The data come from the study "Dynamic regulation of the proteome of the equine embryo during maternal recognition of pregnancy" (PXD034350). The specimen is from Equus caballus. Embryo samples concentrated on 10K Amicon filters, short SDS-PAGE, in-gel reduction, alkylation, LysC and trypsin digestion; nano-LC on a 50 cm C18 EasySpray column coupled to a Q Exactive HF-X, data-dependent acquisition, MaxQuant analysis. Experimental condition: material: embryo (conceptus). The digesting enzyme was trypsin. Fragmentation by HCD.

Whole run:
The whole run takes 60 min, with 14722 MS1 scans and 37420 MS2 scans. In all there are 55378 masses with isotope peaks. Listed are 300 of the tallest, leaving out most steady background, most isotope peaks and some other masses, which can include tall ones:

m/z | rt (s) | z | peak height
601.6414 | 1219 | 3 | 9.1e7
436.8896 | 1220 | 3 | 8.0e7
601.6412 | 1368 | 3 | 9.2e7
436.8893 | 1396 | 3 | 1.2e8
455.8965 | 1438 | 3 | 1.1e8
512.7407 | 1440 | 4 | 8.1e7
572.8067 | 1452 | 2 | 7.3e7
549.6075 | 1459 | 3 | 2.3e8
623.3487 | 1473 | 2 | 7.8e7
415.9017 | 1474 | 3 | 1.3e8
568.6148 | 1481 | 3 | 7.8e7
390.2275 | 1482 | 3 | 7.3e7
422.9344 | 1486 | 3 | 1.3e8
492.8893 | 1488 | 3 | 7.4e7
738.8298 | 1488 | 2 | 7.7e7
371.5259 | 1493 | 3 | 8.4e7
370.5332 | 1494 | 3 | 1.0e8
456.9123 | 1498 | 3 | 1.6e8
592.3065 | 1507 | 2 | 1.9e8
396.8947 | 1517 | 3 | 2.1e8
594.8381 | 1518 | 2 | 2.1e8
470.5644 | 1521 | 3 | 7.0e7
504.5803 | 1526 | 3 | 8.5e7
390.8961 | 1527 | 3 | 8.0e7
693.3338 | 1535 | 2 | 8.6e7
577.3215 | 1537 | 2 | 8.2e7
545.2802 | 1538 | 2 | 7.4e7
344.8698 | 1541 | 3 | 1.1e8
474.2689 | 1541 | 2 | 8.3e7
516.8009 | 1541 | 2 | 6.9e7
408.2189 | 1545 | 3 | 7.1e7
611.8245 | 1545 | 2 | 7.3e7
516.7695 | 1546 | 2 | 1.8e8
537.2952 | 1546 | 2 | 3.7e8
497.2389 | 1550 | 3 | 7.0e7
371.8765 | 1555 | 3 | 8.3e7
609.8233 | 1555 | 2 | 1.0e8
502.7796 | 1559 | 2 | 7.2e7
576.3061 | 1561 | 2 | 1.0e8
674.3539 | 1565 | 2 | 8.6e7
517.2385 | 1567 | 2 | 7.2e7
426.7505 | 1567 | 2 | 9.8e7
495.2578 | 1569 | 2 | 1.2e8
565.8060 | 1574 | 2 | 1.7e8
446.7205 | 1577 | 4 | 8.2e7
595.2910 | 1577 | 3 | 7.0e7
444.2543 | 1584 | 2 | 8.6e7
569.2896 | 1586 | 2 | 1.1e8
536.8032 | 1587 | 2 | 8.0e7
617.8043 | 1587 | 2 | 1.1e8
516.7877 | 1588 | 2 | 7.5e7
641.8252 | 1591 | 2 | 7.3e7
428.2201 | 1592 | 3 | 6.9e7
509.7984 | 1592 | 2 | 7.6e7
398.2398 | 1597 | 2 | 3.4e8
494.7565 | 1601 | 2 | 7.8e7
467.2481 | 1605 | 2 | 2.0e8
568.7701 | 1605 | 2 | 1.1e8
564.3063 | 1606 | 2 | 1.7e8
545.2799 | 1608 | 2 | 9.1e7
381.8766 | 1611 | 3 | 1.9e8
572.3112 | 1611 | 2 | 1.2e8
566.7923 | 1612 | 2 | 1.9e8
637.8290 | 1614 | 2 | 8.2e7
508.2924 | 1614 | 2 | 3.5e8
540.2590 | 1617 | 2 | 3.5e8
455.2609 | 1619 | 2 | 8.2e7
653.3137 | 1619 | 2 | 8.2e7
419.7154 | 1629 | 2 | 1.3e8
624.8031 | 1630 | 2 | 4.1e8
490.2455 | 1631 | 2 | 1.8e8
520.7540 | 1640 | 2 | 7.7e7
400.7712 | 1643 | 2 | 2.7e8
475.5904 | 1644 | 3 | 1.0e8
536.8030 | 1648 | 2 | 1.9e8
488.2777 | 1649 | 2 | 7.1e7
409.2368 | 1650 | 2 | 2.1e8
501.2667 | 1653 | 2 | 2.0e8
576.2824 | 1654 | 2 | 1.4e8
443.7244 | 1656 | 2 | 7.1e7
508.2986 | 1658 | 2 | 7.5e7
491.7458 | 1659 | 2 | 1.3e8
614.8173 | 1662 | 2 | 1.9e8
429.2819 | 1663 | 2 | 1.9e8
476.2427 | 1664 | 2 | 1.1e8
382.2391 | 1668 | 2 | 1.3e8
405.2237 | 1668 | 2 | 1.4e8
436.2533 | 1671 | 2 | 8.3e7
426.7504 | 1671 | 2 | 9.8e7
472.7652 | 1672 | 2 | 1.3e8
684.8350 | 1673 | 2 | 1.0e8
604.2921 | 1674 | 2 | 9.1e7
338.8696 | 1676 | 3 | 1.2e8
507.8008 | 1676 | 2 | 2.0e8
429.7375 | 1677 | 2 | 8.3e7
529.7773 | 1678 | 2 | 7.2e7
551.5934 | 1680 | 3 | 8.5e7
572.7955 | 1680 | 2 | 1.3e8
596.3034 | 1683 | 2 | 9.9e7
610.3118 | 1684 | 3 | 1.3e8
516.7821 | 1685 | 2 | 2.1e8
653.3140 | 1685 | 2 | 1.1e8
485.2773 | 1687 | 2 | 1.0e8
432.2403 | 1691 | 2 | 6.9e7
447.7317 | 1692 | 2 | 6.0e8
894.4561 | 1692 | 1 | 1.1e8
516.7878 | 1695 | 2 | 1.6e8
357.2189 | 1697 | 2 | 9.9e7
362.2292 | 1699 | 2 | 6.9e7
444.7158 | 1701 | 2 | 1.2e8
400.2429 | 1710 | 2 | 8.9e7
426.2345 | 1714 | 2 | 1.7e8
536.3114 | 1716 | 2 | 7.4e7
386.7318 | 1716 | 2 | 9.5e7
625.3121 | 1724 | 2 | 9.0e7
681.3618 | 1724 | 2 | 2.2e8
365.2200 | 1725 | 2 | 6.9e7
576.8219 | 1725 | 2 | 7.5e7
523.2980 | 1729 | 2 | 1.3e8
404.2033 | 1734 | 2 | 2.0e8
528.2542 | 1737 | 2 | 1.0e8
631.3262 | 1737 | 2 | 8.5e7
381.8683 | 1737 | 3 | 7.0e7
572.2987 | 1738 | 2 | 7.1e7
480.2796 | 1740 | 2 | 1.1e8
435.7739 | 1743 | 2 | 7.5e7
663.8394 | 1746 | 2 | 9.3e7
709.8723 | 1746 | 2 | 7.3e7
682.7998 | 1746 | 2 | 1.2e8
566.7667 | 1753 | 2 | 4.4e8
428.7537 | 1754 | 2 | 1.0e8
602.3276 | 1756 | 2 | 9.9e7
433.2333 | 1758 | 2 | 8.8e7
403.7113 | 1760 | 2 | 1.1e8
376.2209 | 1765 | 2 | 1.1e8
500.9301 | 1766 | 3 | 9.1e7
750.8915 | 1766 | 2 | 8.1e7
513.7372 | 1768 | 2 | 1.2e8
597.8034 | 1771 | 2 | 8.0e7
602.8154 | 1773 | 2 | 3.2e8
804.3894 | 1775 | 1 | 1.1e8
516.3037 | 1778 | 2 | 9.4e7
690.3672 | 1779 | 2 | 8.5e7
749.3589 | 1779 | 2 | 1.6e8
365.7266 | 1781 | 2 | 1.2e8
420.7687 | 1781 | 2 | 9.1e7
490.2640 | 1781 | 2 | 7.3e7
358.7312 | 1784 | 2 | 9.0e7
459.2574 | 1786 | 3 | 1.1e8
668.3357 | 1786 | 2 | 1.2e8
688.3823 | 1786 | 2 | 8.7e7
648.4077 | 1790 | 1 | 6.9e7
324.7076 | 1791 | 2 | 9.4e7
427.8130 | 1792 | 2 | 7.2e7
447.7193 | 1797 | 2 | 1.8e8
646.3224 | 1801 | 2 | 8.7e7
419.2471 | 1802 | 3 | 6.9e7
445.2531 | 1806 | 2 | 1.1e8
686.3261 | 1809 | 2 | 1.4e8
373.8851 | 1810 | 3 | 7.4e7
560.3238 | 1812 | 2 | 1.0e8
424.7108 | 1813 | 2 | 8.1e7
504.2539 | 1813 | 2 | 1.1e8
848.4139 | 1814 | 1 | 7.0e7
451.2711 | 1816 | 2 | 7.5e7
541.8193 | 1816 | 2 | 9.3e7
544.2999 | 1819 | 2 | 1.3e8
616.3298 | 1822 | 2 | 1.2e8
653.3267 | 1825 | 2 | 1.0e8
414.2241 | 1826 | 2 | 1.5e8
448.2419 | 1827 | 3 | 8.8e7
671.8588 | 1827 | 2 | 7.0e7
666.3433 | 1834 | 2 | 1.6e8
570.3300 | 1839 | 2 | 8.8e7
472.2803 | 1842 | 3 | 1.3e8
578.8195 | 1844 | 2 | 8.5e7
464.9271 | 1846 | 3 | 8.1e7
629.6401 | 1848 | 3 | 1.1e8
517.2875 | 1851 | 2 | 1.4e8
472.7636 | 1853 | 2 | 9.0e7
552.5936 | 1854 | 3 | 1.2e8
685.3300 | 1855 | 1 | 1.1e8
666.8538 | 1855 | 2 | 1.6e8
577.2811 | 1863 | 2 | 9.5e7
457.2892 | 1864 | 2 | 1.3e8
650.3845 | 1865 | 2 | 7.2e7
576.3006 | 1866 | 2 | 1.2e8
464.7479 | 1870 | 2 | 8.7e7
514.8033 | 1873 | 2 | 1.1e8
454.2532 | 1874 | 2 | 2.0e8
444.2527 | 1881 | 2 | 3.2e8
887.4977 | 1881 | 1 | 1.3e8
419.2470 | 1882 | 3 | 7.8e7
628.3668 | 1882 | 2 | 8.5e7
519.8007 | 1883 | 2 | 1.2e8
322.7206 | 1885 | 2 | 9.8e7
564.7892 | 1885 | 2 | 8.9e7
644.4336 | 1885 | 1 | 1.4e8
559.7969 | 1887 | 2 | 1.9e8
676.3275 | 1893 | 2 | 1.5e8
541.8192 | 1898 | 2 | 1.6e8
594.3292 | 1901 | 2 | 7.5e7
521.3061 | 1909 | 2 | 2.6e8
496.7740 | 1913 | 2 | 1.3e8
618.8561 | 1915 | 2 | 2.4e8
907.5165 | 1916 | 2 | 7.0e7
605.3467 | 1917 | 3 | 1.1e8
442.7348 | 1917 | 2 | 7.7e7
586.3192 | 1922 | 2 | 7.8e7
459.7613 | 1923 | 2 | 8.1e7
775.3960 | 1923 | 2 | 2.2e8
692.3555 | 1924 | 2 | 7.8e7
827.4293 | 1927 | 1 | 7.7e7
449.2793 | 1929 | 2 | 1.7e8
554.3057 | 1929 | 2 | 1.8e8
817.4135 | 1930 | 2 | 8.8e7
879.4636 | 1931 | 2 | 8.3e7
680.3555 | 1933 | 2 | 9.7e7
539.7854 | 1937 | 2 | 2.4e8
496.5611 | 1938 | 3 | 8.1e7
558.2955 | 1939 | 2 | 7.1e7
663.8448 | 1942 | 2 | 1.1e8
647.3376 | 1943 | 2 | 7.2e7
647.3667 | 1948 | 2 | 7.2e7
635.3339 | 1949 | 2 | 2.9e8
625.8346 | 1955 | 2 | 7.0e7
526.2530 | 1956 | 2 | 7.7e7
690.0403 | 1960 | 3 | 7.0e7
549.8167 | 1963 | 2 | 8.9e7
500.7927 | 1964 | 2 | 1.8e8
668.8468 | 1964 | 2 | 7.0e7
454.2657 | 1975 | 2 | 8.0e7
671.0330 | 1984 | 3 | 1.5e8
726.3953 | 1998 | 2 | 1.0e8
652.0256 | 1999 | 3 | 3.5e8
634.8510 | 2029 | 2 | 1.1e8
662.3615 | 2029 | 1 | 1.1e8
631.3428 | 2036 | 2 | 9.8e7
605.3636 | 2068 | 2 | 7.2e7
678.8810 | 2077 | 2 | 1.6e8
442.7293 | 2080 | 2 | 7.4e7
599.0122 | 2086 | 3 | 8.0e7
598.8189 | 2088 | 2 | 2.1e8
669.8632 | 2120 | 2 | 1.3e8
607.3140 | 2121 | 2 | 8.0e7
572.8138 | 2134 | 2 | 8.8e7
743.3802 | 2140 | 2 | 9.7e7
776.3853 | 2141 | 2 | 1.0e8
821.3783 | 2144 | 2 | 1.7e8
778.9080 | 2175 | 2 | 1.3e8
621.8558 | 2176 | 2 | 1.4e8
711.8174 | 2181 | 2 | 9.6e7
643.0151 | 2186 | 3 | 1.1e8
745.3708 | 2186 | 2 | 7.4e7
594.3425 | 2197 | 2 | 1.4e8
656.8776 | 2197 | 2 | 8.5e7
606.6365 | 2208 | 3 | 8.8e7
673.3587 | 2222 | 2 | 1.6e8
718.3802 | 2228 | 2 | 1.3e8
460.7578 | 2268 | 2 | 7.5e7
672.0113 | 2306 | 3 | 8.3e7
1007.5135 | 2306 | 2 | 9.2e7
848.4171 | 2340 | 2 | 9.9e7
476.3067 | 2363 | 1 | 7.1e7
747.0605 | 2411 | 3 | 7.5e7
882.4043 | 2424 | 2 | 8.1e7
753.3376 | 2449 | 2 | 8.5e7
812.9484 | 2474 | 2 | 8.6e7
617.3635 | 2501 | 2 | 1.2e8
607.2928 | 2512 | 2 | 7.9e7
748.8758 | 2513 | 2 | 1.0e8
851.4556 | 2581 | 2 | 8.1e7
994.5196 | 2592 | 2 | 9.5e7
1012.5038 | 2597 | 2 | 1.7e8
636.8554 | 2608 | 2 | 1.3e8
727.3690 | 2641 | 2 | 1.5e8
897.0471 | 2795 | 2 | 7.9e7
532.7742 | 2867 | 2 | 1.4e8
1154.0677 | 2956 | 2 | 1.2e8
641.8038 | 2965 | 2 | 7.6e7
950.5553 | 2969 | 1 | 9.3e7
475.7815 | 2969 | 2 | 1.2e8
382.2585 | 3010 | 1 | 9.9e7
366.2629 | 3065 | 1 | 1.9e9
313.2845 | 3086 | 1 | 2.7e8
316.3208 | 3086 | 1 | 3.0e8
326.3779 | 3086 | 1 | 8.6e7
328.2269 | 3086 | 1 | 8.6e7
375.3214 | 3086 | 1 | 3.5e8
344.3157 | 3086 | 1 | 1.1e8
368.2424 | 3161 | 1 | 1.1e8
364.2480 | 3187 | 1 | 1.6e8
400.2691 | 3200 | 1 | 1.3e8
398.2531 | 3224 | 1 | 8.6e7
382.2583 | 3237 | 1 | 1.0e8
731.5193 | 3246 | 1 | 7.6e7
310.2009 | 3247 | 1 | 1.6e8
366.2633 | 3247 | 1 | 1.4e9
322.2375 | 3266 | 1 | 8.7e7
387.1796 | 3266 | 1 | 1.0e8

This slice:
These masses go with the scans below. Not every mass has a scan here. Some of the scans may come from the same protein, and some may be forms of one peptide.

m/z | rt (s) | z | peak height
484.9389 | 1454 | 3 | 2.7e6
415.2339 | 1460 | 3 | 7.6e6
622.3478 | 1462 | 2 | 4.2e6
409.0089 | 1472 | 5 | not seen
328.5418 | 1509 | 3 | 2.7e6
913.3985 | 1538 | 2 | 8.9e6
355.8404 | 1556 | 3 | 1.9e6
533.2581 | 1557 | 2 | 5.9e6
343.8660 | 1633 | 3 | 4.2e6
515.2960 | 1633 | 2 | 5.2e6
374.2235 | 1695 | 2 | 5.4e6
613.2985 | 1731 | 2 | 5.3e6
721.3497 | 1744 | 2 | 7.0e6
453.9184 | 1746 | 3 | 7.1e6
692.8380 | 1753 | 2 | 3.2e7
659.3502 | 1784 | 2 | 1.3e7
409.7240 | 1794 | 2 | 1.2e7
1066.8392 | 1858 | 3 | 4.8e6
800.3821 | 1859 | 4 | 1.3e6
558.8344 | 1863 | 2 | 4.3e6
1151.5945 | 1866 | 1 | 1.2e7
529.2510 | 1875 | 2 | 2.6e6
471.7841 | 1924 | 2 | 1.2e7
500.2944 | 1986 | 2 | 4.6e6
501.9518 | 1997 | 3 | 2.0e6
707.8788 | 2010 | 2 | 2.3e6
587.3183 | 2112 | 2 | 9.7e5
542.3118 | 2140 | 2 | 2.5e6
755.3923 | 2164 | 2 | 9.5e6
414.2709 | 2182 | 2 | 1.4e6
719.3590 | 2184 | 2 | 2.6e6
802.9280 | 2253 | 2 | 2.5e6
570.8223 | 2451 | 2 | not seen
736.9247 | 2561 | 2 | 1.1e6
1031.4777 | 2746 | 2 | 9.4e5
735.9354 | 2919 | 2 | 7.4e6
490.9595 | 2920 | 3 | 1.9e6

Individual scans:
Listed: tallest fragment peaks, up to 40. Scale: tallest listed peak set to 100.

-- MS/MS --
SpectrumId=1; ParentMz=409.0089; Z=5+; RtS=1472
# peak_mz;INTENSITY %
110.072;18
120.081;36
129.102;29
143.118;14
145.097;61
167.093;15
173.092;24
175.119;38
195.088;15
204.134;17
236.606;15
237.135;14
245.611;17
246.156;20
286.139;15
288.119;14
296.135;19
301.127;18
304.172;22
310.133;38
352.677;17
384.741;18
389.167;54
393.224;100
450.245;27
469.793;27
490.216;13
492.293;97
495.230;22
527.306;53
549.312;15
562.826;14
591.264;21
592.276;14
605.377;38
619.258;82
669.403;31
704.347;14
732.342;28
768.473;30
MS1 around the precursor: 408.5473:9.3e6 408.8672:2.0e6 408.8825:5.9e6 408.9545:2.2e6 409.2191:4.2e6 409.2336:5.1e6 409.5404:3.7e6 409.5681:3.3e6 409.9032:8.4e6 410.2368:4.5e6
Peaks accounted for: 175.12 (y1 +R) | 490.22 (y4 +AED) | 245.61 (y4(2+)) | 591.26 (y5 +T) | 296.14 (y5(2+)) | 704.35 (y6 +I) | 352.68 (y6(2+)) | 236.61 (y4-H2O(2+)) | 110.07 (imm(H)) | 120.08 (imm(F))
Peptide matches:
1. KMHGDLMYLFVITAEDR as its M+2 isotope, 0.80

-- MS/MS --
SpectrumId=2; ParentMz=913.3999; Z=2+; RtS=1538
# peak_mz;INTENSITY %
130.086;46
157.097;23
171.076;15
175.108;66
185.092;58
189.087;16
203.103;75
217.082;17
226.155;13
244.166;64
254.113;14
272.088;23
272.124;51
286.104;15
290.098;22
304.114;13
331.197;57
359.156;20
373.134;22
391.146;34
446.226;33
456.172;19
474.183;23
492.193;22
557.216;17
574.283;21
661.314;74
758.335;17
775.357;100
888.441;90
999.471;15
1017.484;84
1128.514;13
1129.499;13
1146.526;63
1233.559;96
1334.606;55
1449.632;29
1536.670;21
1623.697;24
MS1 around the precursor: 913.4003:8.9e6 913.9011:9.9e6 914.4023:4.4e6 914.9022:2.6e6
Peaks accounted for: 244.17 (y2 +PK) | 331.20 (y3 +S) | 446.23 (y4 +D) | 574.28 (y5 +Q) | 661.31 (y6 +S) | 775.36 (y7 +N) | 888.44 (y8 +L) | 1017.48 (y9 +E) | 1146.53 (y10 +E) | 1233.56 (y11 +S) | 1334.61 (y12 +T) | 1449.63 (y13 +D) | 1536.67 (y14 +S) | 1623.70 (y15 +S) | 203.10 (b2 +TT) | 492.19 (b5 +SSD) | 130.09 (y1-NH3) | 226.16 (y2-H2O) | 758.34 (y7-NH3) | 999.47 (y9-H2O) | 1128.51 (y10-H2O) | 1129.50 (y10-NH3) | 185.09 (b2-H2O) | 272.12 (b3-H2O) | 359.16 (b4-H2O) | 474.18 (b5-H2O) | 175.11 (a2) | 171.08 (int TS-H2O) | 189.09 (int TS) | 217.08 (int DT) | 272.09 (int SSD-H2O) | 286.10 (int SDT-H2O) | 290.10 (int SSD) | 304.11 (int SDT) | 391.15 (int TSSD)
Peptide matches:
1. TTSSDTSEELNSQDSPK, 0.99

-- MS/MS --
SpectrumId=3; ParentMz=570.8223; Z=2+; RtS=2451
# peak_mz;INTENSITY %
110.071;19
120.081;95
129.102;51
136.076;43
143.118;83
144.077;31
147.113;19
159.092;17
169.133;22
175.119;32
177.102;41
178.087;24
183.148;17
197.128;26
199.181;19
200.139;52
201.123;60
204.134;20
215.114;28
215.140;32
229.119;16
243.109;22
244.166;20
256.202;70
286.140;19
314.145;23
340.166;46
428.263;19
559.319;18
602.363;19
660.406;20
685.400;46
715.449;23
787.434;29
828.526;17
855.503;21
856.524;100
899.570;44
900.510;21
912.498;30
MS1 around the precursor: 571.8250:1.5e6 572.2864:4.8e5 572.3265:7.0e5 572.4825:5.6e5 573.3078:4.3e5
Peaks accounted for: 175.12 (y1 +R) | 428.26 (y4 +PVG) | 685.40 (y7 +GTV) | 855.50 (y9 +GI) | 286.14 (b2 +ID[Carbamidomethyl]) | 215.11 (y2-NH3)
Peptide matches:
1. ID[Carbamidomethyl]GIGTVPVGR, 0.15
2. [Carbamidomethyl]-IDGIGTVPVGR, 0.10
The fragments leave the site open.

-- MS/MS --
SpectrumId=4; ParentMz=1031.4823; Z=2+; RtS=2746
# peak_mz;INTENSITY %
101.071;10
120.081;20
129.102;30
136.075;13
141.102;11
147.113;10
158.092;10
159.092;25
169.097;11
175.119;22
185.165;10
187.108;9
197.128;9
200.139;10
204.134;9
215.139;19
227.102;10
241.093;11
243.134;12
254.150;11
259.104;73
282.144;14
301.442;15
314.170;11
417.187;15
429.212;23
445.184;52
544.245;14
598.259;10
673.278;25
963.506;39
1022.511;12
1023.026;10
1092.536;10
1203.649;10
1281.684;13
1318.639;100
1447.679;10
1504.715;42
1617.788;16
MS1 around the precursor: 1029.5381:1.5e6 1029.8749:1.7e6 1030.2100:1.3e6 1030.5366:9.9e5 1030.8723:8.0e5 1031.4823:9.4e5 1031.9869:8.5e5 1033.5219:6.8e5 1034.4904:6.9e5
Peaks accounted for: 175.12 (y1 +R) | 963.51 (y8) | 1092.54 (y9 +E) | 1318.64 (y11 +PE) | 1447.68 (y12 +E) | 1504.72 (y13 +G) | 1617.79 (y14 +L) | 259.10 (b2 +[Carbamidomethyl]-SN) | 445.18 (b3 +W) | 158.09 (y1-NH3) | 241.09 (b2-H2O) | 598.26 (b5-NH3) | 417.19 (a3) | 197.13 (int LT-H2O) | 215.14 (int LT) | 227.10 (int EP) | 120.08 (imm(F)) | 159.09 (imm(W))
Peptide matches:
1. [Carbamidomethyl]-SNWLGEPEEPLTGFSWR, 0.70

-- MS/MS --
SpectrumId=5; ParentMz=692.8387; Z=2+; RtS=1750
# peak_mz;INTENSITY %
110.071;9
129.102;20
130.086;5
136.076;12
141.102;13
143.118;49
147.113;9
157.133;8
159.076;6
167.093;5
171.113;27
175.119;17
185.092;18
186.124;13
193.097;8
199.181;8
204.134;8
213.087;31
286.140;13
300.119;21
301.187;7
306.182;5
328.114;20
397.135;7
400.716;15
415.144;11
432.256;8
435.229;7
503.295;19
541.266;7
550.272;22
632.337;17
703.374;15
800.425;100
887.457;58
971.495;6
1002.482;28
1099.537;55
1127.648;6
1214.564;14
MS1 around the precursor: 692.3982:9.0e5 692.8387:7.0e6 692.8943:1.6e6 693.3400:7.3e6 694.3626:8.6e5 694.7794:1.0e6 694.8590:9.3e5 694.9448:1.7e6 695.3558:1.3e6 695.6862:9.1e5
Peaks accounted for: 175.12 (y1 +R) | 432.26 (y4 +SGL) | 503.30 (y5 +A) | 632.34 (y6 +E) | 703.37 (y7 +A) | 800.43 (y8 +P) | 400.72 (y8(2+)) | 887.46 (y9 +S) | 1002.48 (y10 +D) | 1099.54 (y11 +P) | 550.27 (y11(2+)) | 1214.56 (y12 +D) | 171.11 (b2 +AV) | 286.14 (b3 +D) | 435.23 (y9-H2O(2+)) | 541.27 (y11-H2O(2+)) | 143.12 (a2) | 159.08 (int AS) | 185.09 (int SP) | 213.09 (int DP) | 300.12 (int PDS) | 328.11 (int DPD) | 415.14 (int DPDS)
Peptide matches:
1. AVDPDSPAEASGLR, 0.99

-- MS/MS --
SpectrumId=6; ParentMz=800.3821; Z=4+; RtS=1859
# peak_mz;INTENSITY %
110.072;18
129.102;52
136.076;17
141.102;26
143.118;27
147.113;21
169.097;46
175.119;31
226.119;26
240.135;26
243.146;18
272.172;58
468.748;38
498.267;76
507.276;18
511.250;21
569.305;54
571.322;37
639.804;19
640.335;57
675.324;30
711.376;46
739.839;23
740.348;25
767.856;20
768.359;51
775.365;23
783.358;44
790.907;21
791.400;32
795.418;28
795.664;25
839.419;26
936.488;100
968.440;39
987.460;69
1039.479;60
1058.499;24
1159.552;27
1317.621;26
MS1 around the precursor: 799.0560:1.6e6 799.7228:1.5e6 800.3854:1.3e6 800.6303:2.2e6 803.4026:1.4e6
Peaks accounted for: 175.12 (y1 +R) | 272.17 (y2 +P) | 498.27 (y4 +PE) | 569.31 (y5 +A) | 640.34 (y6 +A) | 711.38 (y7 +A) | 936.49 (y9 +PQ) | 468.75 (y9(2+)) | 740.35 (y15(2+)) | 768.36 (b7) | 968.44 (b9 +AE) | 1039.48 (b10 +A) | 639.80 (b13(2+) +PAA) | 675.32 (b14(2+) +A) | 739.84 (b15(2+) +E) | 775.37 (b16(2+) +A) | 987.46 (y21-H2O(2+)) | 1058.50 (b23-H2O(2+)) | 141.10 (int AP-CO) | 169.10 (int AP) | 226.12 (int PQ) | 240.14 (int APA) | 511.25 (int PAAAEA)
Peptide matches:
1. AREEPGQAEAPAAAEALGAGGDNEPQAAAPEPR, 0.90

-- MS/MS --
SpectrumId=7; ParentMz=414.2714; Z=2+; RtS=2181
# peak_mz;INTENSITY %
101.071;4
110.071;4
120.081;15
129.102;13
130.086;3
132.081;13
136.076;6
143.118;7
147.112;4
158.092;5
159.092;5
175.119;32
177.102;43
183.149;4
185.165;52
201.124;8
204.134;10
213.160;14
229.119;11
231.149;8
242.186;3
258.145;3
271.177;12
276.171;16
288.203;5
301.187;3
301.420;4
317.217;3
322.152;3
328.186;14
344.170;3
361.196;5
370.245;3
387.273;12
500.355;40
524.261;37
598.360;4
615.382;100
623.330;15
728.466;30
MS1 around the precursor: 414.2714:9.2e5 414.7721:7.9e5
Peaks accounted for: 175.12 (y1 +R) | 288.20 (y2 +L) | 387.27 (y3 +V) | 500.36 (y4 +L) | 615.38 (y5 +D) | 728.47 (y6 +L) | 213.16 (b2 +VL) | 328.19 (b3 +D) | 158.09 (y1-NH3) | 271.18 (y2-NH3) | 370.25 (y3-NH3) | 598.36 (y5-NH3) | 185.17 (a2) | 201.12 (int LD-CO) | 229.12 (int LD)
Peptide matches:
1. VLDLVLR, 0.95

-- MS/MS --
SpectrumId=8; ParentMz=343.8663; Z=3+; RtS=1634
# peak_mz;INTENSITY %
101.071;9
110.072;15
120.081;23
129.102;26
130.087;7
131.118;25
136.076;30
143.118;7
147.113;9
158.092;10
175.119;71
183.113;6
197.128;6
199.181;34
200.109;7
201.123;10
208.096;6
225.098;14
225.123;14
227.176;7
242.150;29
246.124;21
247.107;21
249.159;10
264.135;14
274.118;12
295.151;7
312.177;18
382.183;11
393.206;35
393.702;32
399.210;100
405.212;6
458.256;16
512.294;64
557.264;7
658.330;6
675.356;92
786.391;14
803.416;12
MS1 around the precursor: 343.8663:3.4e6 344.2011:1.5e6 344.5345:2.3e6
Peaks accounted for: 175.12 (y1 +R) | 312.18 (y2 +H) | 399.21 (y3 +S) | 200.11 (y3(2+)) | 512.29 (y4 +I) | 675.36 (y5 +Y) | 803.42 (y6 +Q) | 227.18 (b2 +IL) | 158.09 (y1-NH3) | 295.15 (y2-NH3) | 382.18 (y3-NH3) | 658.33 (y5-NH3) | 786.39 (y6-NH3) | 393.21 (y6-H2O(2+)) | 393.70 (y6-NH3(2+)) | 199.18 (a2) | 183.11 (int IS-H2O) | 201.12 (int IS) | 225.10 (int SH) | 242.15 (int LQ) | 405.21 (int LQY) | 101.07 (imm(Q)) | 110.07 (imm(H)) | 136.08 (imm(Y))
Peptide matches:
1. ILQYISHR, 0.99

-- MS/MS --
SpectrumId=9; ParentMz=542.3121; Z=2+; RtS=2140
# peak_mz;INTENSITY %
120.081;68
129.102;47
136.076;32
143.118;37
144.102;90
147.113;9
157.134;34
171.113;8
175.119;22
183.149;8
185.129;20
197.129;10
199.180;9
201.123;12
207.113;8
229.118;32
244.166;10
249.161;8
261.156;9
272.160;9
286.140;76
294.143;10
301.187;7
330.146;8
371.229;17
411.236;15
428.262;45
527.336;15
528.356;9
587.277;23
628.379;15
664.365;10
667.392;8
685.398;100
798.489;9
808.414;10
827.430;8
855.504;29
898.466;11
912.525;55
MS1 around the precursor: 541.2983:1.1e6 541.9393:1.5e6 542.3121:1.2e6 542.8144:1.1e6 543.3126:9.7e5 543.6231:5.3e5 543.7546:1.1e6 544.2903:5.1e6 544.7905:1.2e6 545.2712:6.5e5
Peaks accounted for: 175.12 (y1 +R) | 428.26 (y4 +PVG) | 628.38 (y6 +TV) | 685.40 (y7 +G) | 798.49 (y8 +I) | 855.50 (y9 +G) | 229.12 (b2 +ID) | 286.14 (b3 +G) | 411.24 (y4-NH3) | 667.39 (y7-H2O) | 201.12 (a2) | 272.16 (int IGT) | 371.23 (int IGTV)
Peptide matches:
1. IDGIGTVPVGR, 0.99

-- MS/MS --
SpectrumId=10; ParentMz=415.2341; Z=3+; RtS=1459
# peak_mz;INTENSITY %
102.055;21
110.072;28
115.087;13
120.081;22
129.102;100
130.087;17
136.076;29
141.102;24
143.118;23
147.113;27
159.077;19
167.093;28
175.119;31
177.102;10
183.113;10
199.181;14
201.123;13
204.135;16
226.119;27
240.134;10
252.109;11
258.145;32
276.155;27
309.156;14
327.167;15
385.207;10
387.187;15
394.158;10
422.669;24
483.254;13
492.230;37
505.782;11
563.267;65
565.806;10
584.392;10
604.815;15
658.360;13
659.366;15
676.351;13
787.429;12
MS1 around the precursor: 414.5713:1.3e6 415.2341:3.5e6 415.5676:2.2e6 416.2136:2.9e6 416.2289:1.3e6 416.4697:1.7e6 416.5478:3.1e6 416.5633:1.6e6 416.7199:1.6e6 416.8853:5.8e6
Peaks accounted for: 147.11 (y1 +K) | 276.16 (y2 +E) | 492.23 (y4 +SE) | 563.27 (y5 +A) | 676.35 (y6 +L) | 565.81 (y10(2+)) | 129.10 (y1-H2O) | 130.09 (y1-NH3) | 258.15 (y2-H2O) | 387.19 (y3-H2O) | 309.16 (int PQT-H2O) | 327.17 (int PQT) | 102.06 (imm(E))
Peptide matches:
1. IKPQTLASEEK, 0.99

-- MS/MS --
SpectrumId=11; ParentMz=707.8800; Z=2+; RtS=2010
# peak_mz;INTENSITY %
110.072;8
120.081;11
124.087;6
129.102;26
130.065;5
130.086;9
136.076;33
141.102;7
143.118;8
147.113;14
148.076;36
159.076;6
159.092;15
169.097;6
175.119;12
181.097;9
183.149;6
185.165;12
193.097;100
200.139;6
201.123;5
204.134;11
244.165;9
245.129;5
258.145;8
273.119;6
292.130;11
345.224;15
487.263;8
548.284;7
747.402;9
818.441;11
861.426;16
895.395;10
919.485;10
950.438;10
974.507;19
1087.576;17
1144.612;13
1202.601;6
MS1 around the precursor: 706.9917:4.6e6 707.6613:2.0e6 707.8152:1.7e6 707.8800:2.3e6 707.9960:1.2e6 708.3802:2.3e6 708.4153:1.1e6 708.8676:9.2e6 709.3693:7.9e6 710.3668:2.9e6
Peaks accounted for: none made
Peptide matches: not identified

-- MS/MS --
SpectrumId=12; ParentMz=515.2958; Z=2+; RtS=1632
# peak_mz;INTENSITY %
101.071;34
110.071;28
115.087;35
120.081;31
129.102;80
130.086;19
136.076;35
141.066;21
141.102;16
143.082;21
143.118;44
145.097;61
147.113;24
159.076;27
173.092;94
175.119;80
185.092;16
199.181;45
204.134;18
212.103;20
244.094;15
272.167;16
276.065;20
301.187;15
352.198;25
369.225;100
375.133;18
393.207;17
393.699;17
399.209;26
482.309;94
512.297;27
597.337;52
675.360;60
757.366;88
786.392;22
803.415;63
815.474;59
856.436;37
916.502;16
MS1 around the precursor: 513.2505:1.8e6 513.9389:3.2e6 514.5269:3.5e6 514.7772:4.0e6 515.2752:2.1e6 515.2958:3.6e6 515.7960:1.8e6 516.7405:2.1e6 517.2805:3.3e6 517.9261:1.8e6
Same neutral mass as scan 8, in a different charge state and at about the same time. Recurring here: scan 8's y1, y3, y4, y5 and y6.
Peaks accounted for: 175.12 (y1 +R) | 399.21 (y3 +SH) | 512.30 (y4 +I) | 675.36 (y5 +Y) | 803.42 (y6 +Q) | 916.50 (y7 +L) | 786.39 (y6-NH3) | 393.21 (y6-H2O(2+)) | 393.70 (y6-NH3(2+)) | 199.18 (a2) | 101.07 (imm(Q)) | 110.07 (imm(H)) | 136.08 (imm(Y))
Peptide matches:
1. ILQYISHR, 0.99

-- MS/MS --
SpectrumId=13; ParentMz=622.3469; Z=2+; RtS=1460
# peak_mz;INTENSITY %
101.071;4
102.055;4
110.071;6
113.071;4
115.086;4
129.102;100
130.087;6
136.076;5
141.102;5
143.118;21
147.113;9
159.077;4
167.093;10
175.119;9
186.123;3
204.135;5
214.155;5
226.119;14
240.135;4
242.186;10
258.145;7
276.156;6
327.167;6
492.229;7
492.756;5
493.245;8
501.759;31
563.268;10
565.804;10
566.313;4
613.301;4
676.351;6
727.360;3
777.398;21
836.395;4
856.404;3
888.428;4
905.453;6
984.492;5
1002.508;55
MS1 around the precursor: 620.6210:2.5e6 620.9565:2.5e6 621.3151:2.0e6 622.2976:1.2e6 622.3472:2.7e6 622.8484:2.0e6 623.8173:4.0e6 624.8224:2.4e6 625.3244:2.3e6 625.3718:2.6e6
The same neutral mass as scan 10, in a different charge state and at about the same time. The peaks in common include that scan's y1, y2, y4, y5, y6 and y10(2+).
Peaks accounted for: 147.11 (y1 +K) | 276.16 (y2 +E) | 492.23 (y4 +SE) | 563.27 (y5 +A) | 676.35 (y6 +L) | 777.40 (y7 +T) | 905.45 (y8 +Q) | 1002.51 (y9 +P) | 501.76 (y9(2+)) | 565.80 (y10(2+) +K) | 242.19 (b2 +IK) | 129.10 (y1-H2O) | 130.09 (y1-NH3) | 258.15 (y2-H2O) | 888.43 (y8-NH3) | 984.49 (y9-H2O) | 492.76 (y9-H2O(2+)) | 493.25 (y9-NH3(2+)) | 159.08 (int AS) | 226.12 (int PQ) | 327.17 (int PQT) | 101.07 (imm(Q)) | 102.06 (imm(E))
Peptide matches:
1. IKPQTLASEEK, 0.99

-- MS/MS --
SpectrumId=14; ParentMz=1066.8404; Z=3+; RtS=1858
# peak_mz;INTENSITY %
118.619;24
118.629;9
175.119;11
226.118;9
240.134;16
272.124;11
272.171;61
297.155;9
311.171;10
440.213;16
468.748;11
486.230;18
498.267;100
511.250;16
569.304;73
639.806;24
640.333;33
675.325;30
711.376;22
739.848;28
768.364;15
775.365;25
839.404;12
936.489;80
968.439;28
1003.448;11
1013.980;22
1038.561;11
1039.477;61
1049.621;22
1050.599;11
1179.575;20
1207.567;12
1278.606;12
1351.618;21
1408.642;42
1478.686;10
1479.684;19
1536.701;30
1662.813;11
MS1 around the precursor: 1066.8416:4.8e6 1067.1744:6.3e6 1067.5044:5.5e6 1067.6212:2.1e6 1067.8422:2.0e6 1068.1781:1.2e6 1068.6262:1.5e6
The same neutral mass as scan 6, at another charge and at about the same time. Recurring here: scan 6's b16(2+), y1, y2, y4, y5, y7, y9 and y9(2+).
Peaks accounted for: 175.12 (y1 +R) | 272.17 (y2 +P) | 498.27 (y4 +PE) | 569.30 (y5 +A) | 711.38 (y7 +AA) | 936.49 (y9 +PQ) | 468.75 (y9(2+)) | 1179.58 (y11 +NE) | 1351.62 (y13 +GD) | 1408.64 (y14 +G) | 1479.68 (y15 +A) | 1536.70 (y16 +G) | 486.23 (b4) | 768.36 (b7 +PGQ) | 839.40 (b8 +A) | 968.44 (b9 +E) | 1039.48 (b10 +A) | 1207.57 (b12 +PA) | 1278.61 (b13 +A) | 639.81 (b13(2+)) | 675.33 (b14(2+) +A) | 1478.69 (b15 +E) | 739.85 (b15(2+)) | 775.37 (b16(2+) +A) | 1662.81 (b17 +L) | 226.12 (int PQ) | 240.13 (int APA) | 272.12 (int AEA) | 297.16 (int PQA) | 311.17 (int APAA) | 440.21 (int PAAAE) | 511.25 (int PAAAEA)
Peptide matches:
1. AREEPGQAEAPAAAEALGAGGDNEPQAAAPEPR, 0.99

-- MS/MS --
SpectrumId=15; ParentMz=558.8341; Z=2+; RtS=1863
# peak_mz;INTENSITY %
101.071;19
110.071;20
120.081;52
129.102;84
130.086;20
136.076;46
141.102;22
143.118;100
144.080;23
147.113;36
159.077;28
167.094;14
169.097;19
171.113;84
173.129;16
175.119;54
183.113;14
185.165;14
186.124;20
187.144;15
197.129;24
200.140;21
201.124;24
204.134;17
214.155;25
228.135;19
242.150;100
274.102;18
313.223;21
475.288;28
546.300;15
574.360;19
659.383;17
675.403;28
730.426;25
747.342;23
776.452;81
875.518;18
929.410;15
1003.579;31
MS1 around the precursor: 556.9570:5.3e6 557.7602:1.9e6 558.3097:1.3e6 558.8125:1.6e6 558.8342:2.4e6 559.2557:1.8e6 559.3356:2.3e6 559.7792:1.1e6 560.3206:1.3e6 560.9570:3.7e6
Peaks accounted for: 147.11 (y1 +K) | 475.29 (y4 +NLT) | 574.36 (y5 +V) | 675.40 (y6 +T) | 776.45 (y7 +T) | 875.52 (y8 +V) | 1003.58 (y10 +GA) | 171.11 (b2 +LG) | 242.15 (b3 +A) | 129.10 (y1-H2O) | 130.09 (y1-NH3) | 143.12 (a2) | 214.16 (a3) | 173.13 (int VT-CO) | 183.11 (int VT-H2O) | 200.14 (int NL-CO) | 201.12 (int VT) | 228.14 (int NL)
Peptide matches:
1. LGAVTTVNLTK, 0.99

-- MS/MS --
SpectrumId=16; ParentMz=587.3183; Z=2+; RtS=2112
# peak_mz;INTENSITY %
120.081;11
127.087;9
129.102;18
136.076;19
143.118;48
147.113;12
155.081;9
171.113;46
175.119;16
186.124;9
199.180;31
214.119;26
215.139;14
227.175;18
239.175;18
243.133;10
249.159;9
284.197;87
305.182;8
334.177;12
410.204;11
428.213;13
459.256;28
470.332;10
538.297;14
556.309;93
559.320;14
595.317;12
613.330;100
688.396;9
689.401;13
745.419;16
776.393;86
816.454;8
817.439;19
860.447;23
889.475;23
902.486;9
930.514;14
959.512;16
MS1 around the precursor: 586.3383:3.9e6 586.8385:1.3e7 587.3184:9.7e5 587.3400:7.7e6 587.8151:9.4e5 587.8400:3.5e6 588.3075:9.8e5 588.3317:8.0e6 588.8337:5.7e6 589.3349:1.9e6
Peaks accounted for: 175.12 (y1 +R) | 559.32 (y5) | 745.42 (y7 +SV) | 860.45 (y8 +D) | 959.51 (y9 +V) | 214.12 (b2 +VN) | 428.21 (b4 +VD) | 410.20 (b4-H2O) | 186.12 (a2)
Peptide matches:
1. VNVDSVLEAAR as its M+1 isotope, 0.90

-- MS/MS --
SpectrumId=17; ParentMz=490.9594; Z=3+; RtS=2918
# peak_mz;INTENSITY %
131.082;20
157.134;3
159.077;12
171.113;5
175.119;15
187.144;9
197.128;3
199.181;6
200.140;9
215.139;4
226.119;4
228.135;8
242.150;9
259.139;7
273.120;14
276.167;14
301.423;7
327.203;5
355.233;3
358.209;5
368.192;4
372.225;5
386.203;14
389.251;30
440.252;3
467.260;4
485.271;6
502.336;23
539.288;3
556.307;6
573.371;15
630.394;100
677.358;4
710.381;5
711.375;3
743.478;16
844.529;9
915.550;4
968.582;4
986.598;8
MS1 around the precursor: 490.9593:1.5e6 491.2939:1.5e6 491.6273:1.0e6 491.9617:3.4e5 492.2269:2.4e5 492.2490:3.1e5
Peaks accounted for: 175.12 (y1 +R) | 276.17 (y2 +T) | 389.25 (y3 +L) | 502.34 (y4 +I) | 573.37 (y5 +A) | 630.39 (y6 +G) | 743.48 (y7 +L) | 844.53 (y8 +T) | 986.60 (y10 +AA) | 159.08 (b2 +SA) | 273.12 (b3 +N) | 386.20 (b4 +L) | 485.27 (b5 +V) | 556.31 (b6 +A) | 259.14 (y2-NH3) | 372.23 (y3-NH3) | 968.58 (y10-H2O) | 368.19 (b4-H2O) | 467.26 (b5-H2O) | 539.29 (b6-NH3) | 710.38 (b8-H2O) | 711.38 (b8-NH3) | 131.08 (a2) | 358.21 (a4) | 171.11 (int VA) | 187.14 (int TL-CO) | 197.13 (int TL-H2O) | 200.14 (int NL-CO) | 215.14 (int TL) | 228.14 (int NL) | 242.15 (int VAA) | 327.20 (int NLV) | 355.23 (int LVAA)
Peptide matches:
1. SANLVAATLGAILTR, 0.99

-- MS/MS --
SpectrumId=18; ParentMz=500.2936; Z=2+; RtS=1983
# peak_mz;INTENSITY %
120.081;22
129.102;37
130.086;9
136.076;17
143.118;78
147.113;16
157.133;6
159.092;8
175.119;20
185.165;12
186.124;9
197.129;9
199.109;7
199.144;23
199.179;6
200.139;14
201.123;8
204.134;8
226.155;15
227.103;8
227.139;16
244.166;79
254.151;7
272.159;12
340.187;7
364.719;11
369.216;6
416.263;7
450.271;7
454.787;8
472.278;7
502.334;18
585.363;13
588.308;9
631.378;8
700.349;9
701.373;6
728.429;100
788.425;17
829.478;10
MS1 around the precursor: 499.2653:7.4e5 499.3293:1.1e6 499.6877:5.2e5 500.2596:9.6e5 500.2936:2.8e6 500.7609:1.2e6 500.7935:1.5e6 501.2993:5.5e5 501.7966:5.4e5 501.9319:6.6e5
Peaks accounted for: 175.12 (y1 +R) | 502.33 (y4 +LLT) | 631.38 (y5 +E) | 728.43 (y6 +P) | 364.72 (y6(2+)) | 829.48 (y7 +T) | 272.16 (b2 +[Carbamidomethyl]-IT) | 369.22 (b3 +P) | 254.15 (b2-H2O) | 143.12 (a1) | 244.17 (a2) | 199.11 (int TP) | 227.10 (int PE) | 340.19 (int PEL)
Peptide matches:
1. [Carbamidomethyl]-ITPELLTR, 0.80

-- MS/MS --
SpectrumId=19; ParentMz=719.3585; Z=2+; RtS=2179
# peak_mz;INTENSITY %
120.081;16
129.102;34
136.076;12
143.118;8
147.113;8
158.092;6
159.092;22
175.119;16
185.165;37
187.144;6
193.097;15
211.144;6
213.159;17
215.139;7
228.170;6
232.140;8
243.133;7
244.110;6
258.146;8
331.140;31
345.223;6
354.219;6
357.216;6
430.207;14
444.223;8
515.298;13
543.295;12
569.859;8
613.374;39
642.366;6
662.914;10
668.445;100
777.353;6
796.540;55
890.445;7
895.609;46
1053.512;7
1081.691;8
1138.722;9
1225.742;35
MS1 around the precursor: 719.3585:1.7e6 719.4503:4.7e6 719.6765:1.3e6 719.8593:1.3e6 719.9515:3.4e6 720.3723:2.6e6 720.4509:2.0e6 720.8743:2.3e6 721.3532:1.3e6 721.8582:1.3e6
Peaks accounted for: 147.11 (y1 +K) | 777.35 (y6) | 890.45 (y7 +L) | 1053.51 (y8 +Y) | 129.10 (y1-H2O) | 357.22 (y3-H2O) | 228.17 (a3) | 136.08 (imm(Y))
Peptide matches:
1. AALEYLED[Carbamidomethyl]TDLK, 0.15
2. AALEYLE[Carbamidomethyl]DTDLK, 0.15
3. AALEYLEDTD[Carbamidomethyl]LK, 0.10
The fragments leave the site open.

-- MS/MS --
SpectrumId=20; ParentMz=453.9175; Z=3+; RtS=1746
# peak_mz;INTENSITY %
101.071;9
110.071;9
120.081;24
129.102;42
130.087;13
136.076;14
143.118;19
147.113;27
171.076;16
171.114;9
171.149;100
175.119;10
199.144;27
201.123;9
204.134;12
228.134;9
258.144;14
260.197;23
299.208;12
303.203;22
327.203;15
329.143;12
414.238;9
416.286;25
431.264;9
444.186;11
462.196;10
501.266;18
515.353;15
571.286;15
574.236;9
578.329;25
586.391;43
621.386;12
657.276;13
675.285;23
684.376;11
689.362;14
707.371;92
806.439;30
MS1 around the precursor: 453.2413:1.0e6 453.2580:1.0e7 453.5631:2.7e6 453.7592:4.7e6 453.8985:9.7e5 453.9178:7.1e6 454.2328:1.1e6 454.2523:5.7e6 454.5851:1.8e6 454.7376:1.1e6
Peaks accounted for: 147.11 (y1 +K) | 260.20 (y2 +I) | 416.29 (y4 +GV) | 515.35 (y5 +V) | 586.39 (y6 +A) | 574.24 (b4) | 675.29 (b5 +T) | 129.10 (y1-H2O) | 130.09 (y1-NH3) | 657.28 (b5-H2O) | 329.14 (b5-H2O(2+)) | 228.13 (int AVG) | 327.20 (int VAVG) | 101.07 (imm(Q))
Peptide matches:
1. [Carbamyl]-DMRQTVAVGVIK, 0.80

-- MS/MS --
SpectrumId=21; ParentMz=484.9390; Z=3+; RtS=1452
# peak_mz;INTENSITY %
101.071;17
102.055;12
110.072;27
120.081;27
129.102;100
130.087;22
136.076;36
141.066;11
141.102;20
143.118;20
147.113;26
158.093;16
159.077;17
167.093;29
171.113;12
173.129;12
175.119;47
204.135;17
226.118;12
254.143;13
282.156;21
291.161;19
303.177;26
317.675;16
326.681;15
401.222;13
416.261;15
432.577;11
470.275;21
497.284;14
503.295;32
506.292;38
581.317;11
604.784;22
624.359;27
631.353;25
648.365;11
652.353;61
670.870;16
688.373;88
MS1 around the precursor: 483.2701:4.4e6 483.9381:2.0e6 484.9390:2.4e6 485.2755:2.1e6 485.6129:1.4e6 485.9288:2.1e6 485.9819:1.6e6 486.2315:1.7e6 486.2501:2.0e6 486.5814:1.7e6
Peaks accounted for: 175.12 (y1 +R) | 303.18 (y3 +GA) | 416.26 (y4 +L) | 503.30 (y5 +S) | 631.35 (y7 +GA) | 688.37 (y8 +G) | 581.32 (b5) | 291.16 (b5(2+)) | 652.35 (b6 +A) | 326.68 (b6(2+)) | 158.09 (y1-NH3) | 282.16 (b5-H2O(2+)) | 317.68 (b6-H2O(2+)) | 624.36 (a6) | 141.07 (int SA-H2O) | 143.12 (int LG-CO) | 159.08 (int SA) | 171.11 (int LG) | 110.07 (imm(H))
Peptide matches:
1. LRHSSALGGASLGAR, 0.99

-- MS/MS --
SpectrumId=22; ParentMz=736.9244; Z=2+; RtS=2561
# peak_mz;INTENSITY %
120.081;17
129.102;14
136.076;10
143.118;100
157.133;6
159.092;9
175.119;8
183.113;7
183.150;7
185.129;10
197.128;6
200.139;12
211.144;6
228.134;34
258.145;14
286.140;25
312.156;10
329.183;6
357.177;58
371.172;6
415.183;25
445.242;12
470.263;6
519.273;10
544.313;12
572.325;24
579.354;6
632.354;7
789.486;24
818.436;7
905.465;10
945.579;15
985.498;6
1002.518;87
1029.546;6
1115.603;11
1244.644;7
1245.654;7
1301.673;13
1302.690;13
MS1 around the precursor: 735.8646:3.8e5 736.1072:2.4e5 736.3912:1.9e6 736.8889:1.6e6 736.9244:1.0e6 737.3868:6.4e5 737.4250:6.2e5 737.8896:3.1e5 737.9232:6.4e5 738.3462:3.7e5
Peaks accounted for: 579.35 (y5) | 789.49 (y7 +PL) | 945.58 (y9 +GV) | 286.14 (b2 +[Carbamidomethyl]-LD) | 415.18 (b3 +E) | 129.10 (y1-H2O) | 143.12 (a1) | 258.15 (a2) | 445.24 (int PLYA) | 544.31 (int PLYAV) | 136.08 (imm(Y))
Peptide matches:
1. [Carbamidomethyl]-LDELGVPLYAVVK, 0.25
2. LD[Carbamidomethyl]ELGVPLYAVVK, 0.15
The fragments leave the site open.

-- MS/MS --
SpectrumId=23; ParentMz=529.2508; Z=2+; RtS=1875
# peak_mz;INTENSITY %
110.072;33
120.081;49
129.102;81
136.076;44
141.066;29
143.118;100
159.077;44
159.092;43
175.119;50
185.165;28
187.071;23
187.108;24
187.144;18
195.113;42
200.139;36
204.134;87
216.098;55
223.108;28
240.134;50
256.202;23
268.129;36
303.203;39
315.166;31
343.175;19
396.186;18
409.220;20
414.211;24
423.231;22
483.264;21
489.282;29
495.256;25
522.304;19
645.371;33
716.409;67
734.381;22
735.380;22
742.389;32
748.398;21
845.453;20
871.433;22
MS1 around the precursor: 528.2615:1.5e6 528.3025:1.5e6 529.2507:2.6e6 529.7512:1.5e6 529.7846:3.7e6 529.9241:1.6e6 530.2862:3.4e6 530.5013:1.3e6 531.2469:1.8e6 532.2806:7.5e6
Peaks accounted for: 175.12 (y1 +R) | 409.22 (y3 +YA) | 522.30 (y4 +I) | 742.39 (y6 +GY) | 871.43 (y7 +E) | 187.07 (b2 +DA) | 159.08 (a2) | 136.08 (imm(Y))
Peptide matches:
1. DAEGYIYAR, 0.98

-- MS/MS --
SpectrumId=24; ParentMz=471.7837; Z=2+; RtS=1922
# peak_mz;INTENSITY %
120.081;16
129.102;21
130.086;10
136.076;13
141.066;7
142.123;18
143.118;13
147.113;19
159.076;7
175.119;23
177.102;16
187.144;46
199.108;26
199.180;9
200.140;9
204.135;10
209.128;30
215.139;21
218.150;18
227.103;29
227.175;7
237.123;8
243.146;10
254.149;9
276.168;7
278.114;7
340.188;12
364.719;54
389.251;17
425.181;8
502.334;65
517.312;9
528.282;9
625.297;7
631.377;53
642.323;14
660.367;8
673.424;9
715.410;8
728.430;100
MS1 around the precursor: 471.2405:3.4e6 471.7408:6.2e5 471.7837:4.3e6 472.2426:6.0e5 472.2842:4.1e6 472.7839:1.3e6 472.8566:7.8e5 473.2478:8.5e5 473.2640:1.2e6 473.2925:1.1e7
Peaks accounted for: 175.12 (y1 +R) | 276.17 (y2 +T) | 389.25 (y3 +L) | 502.33 (y4 +L) | 631.38 (y5 +E) | 728.43 (y6 +P) | 364.72 (y6(2+)) | 215.14 (b2 +IT) | 187.14 (a2) | 199.11 (int TP) | 199.18 (int LL-CO) | 227.10 (int PE) | 227.18 (int LL) | 340.19 (int PEL)
Peptide matches:
1. ITPELLTR, 0.99

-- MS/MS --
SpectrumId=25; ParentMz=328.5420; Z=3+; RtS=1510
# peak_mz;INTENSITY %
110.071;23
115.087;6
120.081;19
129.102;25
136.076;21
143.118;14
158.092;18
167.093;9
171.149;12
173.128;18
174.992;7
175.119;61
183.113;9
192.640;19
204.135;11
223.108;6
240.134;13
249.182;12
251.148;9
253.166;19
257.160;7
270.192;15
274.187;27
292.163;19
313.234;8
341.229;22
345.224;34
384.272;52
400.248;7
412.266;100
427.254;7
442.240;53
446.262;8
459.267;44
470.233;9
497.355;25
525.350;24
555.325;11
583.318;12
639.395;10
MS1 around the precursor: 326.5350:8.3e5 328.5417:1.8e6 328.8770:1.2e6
Peaks accounted for: 175.12 (y1 +R) | 274.19 (y2 +V) | 345.22 (y3 +A) | 459.27 (y4 +N) | 270.19 (b2 +IR) | 341.23 (b3 +A) | 412.27 (b4 +A) | 525.35 (b5 +L) | 639.40 (b6 +N) | 158.09 (y1-NH3) | 257.16 (y2-NH3) | 442.24 (y4-NH3) | 555.33 (y5-NH3) | 427.25 (y8-NH3(2+)) | 253.17 (b2-NH3) | 313.23 (a3) | 384.27 (a4) | 497.36 (a5)
Peptide matches:
1. IRAALNAVR, 0.99

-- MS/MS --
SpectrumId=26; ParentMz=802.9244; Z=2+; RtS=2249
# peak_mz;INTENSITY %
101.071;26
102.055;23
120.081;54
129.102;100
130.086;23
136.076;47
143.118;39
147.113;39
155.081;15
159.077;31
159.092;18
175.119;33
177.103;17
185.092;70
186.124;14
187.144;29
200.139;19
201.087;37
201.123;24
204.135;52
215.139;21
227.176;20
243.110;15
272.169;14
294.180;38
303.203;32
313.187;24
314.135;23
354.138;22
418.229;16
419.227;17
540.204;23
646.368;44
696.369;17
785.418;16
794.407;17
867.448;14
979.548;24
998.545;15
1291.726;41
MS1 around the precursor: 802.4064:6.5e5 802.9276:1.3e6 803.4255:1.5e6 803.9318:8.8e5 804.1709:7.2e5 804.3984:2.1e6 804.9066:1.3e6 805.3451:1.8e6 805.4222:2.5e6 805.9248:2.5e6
Peaks accounted for: 147.11 (y1 +K) | 294.18 (y2 +F) | 979.55 (y8) | 1291.73 (y11 +PSK) | 646.37 (y11(2+)) | 185.09 (b2 +[Acetyl]-AA) | 314.14 (b3 +E) | 129.10 (y1-H2O) | 130.09 (y1-NH3) | 313.19 (int PSK) | 101.07 (imm(Q)) | 102.06 (imm(E)) | 120.08 (imm(F))
Peptide matches:
1. [Acetyl]-AAEPSKTEIQTLFK, 0.90

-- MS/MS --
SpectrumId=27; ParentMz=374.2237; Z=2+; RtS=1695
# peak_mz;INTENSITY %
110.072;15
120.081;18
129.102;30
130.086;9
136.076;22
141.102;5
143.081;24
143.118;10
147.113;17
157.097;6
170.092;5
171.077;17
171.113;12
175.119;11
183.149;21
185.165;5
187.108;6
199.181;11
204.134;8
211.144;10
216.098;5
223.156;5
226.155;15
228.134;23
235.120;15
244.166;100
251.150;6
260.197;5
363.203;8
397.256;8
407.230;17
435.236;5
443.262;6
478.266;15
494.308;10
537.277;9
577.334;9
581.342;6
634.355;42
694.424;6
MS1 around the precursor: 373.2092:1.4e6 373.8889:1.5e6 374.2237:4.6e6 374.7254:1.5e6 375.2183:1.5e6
Peaks accounted for: 147.11 (y1 +K) | 244.17 (y2 +P) | 407.23 (y3 +Y) | 478.27 (y4 +A) | 577.33 (y5 +V) | 634.36 (y6 +G) | 171.11 (b2 +LG) | 129.10 (y1-H2O) | 130.09 (y1-NH3) | 226.16 (y2-H2O) | 143.12 (a2) | 157.10 (int GV) | 228.13 (int GVA) | 136.08 (imm(Y))
Peptide matches:
1. LGVAYPK, 0.99

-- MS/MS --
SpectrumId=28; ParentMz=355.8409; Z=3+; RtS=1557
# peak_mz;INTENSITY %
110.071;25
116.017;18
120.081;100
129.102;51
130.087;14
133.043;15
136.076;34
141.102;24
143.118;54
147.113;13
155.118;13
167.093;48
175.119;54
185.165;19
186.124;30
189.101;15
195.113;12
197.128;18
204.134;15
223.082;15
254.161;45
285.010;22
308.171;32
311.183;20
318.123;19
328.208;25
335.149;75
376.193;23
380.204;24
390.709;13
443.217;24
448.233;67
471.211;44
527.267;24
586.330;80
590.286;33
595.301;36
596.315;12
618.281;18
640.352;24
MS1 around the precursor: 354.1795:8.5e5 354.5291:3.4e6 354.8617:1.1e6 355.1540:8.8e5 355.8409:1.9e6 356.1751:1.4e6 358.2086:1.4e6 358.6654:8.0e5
Peaks accounted for: 175.12 (y1 +R) | 335.15 (y2 +C[Carbamidomethyl]) | 448.23 (y3 +L) | 595.30 (y4 +F) | 254.16 (b2 +RP) | 311.18 (b3 +G) | 471.21 (b4 +C[Carbamidomethyl]) | 618.28 (b5 +F) | 318.12 (y2-NH3) | 443.22 (a4) | 590.29 (a5) | 120.08 (imm(F)) | 133.04 (imm(C(cam)))
Peptide matches:
1. RPGC[Carbamidomethyl]FLC[Carbamidomethyl]R, 0.99

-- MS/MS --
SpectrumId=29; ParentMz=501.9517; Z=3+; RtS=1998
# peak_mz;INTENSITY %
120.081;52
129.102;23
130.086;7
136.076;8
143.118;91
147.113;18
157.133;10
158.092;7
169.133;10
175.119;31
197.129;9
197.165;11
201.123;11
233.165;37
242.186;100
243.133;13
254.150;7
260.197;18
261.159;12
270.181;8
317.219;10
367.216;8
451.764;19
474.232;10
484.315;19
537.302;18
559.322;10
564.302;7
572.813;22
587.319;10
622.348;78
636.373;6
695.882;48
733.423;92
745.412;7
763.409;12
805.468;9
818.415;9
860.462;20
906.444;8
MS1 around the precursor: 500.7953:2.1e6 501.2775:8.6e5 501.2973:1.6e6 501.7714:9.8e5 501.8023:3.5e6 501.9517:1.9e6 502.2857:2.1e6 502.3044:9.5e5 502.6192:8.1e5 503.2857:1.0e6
Peaks accounted for: 175.12 (y1 +R) | 763.41 (y6) | 860.46 (y7 +P) | 572.81 (y9(2+) +QR) | 622.35 (y10(2+) +V) | 695.88 (y11(2+) +F) | 261.16 (b2 +LF) | 158.09 (y1-NH3) | 564.30 (b9-H2O(2+)) | 233.17 (a2) | 120.08 (imm(F))
Peptide matches:
1. LFVQRPEFQALR, 0.99

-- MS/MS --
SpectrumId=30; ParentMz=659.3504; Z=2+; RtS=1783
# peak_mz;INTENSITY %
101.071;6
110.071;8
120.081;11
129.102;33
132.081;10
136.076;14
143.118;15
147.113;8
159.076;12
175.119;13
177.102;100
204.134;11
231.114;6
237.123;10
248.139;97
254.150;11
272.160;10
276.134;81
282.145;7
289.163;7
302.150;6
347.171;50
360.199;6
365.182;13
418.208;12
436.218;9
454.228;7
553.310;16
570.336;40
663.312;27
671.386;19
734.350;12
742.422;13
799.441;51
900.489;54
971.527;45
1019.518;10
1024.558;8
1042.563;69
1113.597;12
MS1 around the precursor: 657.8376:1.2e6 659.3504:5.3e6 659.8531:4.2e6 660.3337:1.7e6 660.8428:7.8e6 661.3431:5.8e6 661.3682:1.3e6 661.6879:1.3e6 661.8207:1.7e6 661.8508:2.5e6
Peaks accounted for: none made
Peptide matches: no reliable match

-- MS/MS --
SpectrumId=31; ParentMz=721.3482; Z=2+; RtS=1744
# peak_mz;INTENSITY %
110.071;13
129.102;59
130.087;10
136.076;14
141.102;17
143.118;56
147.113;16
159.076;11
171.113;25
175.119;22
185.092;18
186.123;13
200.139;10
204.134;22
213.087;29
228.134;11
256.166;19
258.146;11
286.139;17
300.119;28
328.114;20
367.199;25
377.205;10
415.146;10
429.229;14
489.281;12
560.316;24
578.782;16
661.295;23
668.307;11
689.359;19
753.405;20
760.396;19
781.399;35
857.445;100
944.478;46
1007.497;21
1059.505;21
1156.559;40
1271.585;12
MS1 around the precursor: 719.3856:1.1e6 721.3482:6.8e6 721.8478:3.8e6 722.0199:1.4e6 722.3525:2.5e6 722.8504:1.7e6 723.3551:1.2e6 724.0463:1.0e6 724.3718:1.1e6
Peaks accounted for: none made
Peptide matches: unidentified

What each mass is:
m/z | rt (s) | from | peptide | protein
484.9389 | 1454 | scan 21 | LRHSSALGGASLGAR | NAGK
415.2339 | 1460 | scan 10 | IKPQTLASEEK | PRXL2A
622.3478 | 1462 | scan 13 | IKPQTLASEEK | PRXL2A
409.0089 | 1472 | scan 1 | KMHGDLMYLFVITAEDR as its M+2 isotope (uncertain) | CLUH, if the peptide is right
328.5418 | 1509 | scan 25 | IRAALNAVR | NHERF1
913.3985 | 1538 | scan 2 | TTSSDTSEELNSQDSPK | NHERF1
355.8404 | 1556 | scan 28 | RPGC[Carbamidomethyl]FLC[Carbamidomethyl]R | PRXL2A
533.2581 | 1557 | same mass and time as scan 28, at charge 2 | RPGC[Carbamidomethyl]FLC[Carbamidomethyl]R | PRXL2A
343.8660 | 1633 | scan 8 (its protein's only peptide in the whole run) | ILQYISHR | LACTB2 (rests on one peptide)
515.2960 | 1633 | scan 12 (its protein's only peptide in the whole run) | ILQYISHR | LACTB2 (rests on one peptide)
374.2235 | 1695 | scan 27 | LGVAYPK | UHMK1
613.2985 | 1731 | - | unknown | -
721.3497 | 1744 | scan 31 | unknown | -
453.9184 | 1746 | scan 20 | [Carbamyl]-DMRQTVAVGVIK (uncertain) | EEF1A1, if the peptide is right
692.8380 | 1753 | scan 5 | AVDPDSPAEASGLR | NHERF1
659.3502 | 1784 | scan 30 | unknown | -
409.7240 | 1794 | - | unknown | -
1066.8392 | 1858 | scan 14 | AREEPGQAEAPAAAEALGAGGDNEPQAAAPEPR | NHERF1
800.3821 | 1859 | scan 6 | AREEPGQAEAPAAAEALGAGGDNEPQAAAPEPR | NHERF1
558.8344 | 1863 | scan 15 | LGAVTTVNLTK | ACY1
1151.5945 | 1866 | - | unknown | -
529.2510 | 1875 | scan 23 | DAEGYIYAR | ACY1
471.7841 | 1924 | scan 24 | ITPELLTR | HK1
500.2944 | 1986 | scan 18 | [Carbamidomethyl]-ITPELLTR (uncertain) | HK1, if the peptide is right
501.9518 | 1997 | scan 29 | LFVQRPEFQALR | ACY1
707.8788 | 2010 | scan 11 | unknown | -
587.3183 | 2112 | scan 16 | VNVDSVLEAAR as its M+1 isotope | PRXL2A
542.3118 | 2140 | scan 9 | IDGIGTVPVGR | a variant or close relative of EEF1A1
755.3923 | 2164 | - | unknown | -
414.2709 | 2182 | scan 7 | VLDLVLR | CLUH
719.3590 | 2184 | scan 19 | AALEYLED[Carbamidomethyl]TDLK (only a guess) | PRXL2A, if the peptide is right
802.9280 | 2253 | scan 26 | [Acetyl]-AAEPSKTEIQTLFK | ARFGAP2
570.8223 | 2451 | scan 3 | ID[Carbamidomethyl]GIGTVPVGR (only a guess) | a variant or close relative of EEF1A1, if the peptide is right
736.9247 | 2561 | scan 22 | [Carbamidomethyl]-LDELGVPLYAVVK (only a guess) | PRXL2A, if the peptide is right
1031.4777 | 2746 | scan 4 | [Carbamidomethyl]-SNWLGEPEEPLTGFSWR (uncertain) | ATL3, if the peptide is right
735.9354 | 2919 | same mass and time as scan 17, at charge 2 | SANLVAATLGAILTR | HK1
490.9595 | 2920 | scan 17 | SANLVAATLGAILTR | HK1

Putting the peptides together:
- Scans 2, 5, 6, 14 and 25: 4 peptides of Na(+)/H(+) exchange regulatory cofactor NHE-RF (NHERF1, F7C1X7). These scans cover residues 79-87, 113-145, 209-222 and 316-332 of its 386 residues.
- Scans 10, 13, 16 and 28: 3 peptides of Peroxiredoxin-like 2A (PRXL2A, A0A9L0SNW3). These scans cover residues 113-120, 238-248 and 250-260 of its 260 residues. Scans 19 and 22 may belong here too.
- Scans 15, 23 and 29: 3 peptides of N-acyl-aliphatic-L-amino acid amidohydrolase (ACY1, F6R8T8). These scans cover residues 101-109, 157-168 and 245-255 of its 408 residues.
- Scans 17 and 24: 2 peptides of hexokinase (HK1, A0A5F5PLX4). These scans cover residues 345-352 and 403-417 of its 936 residues. Scan 18 may belong here too.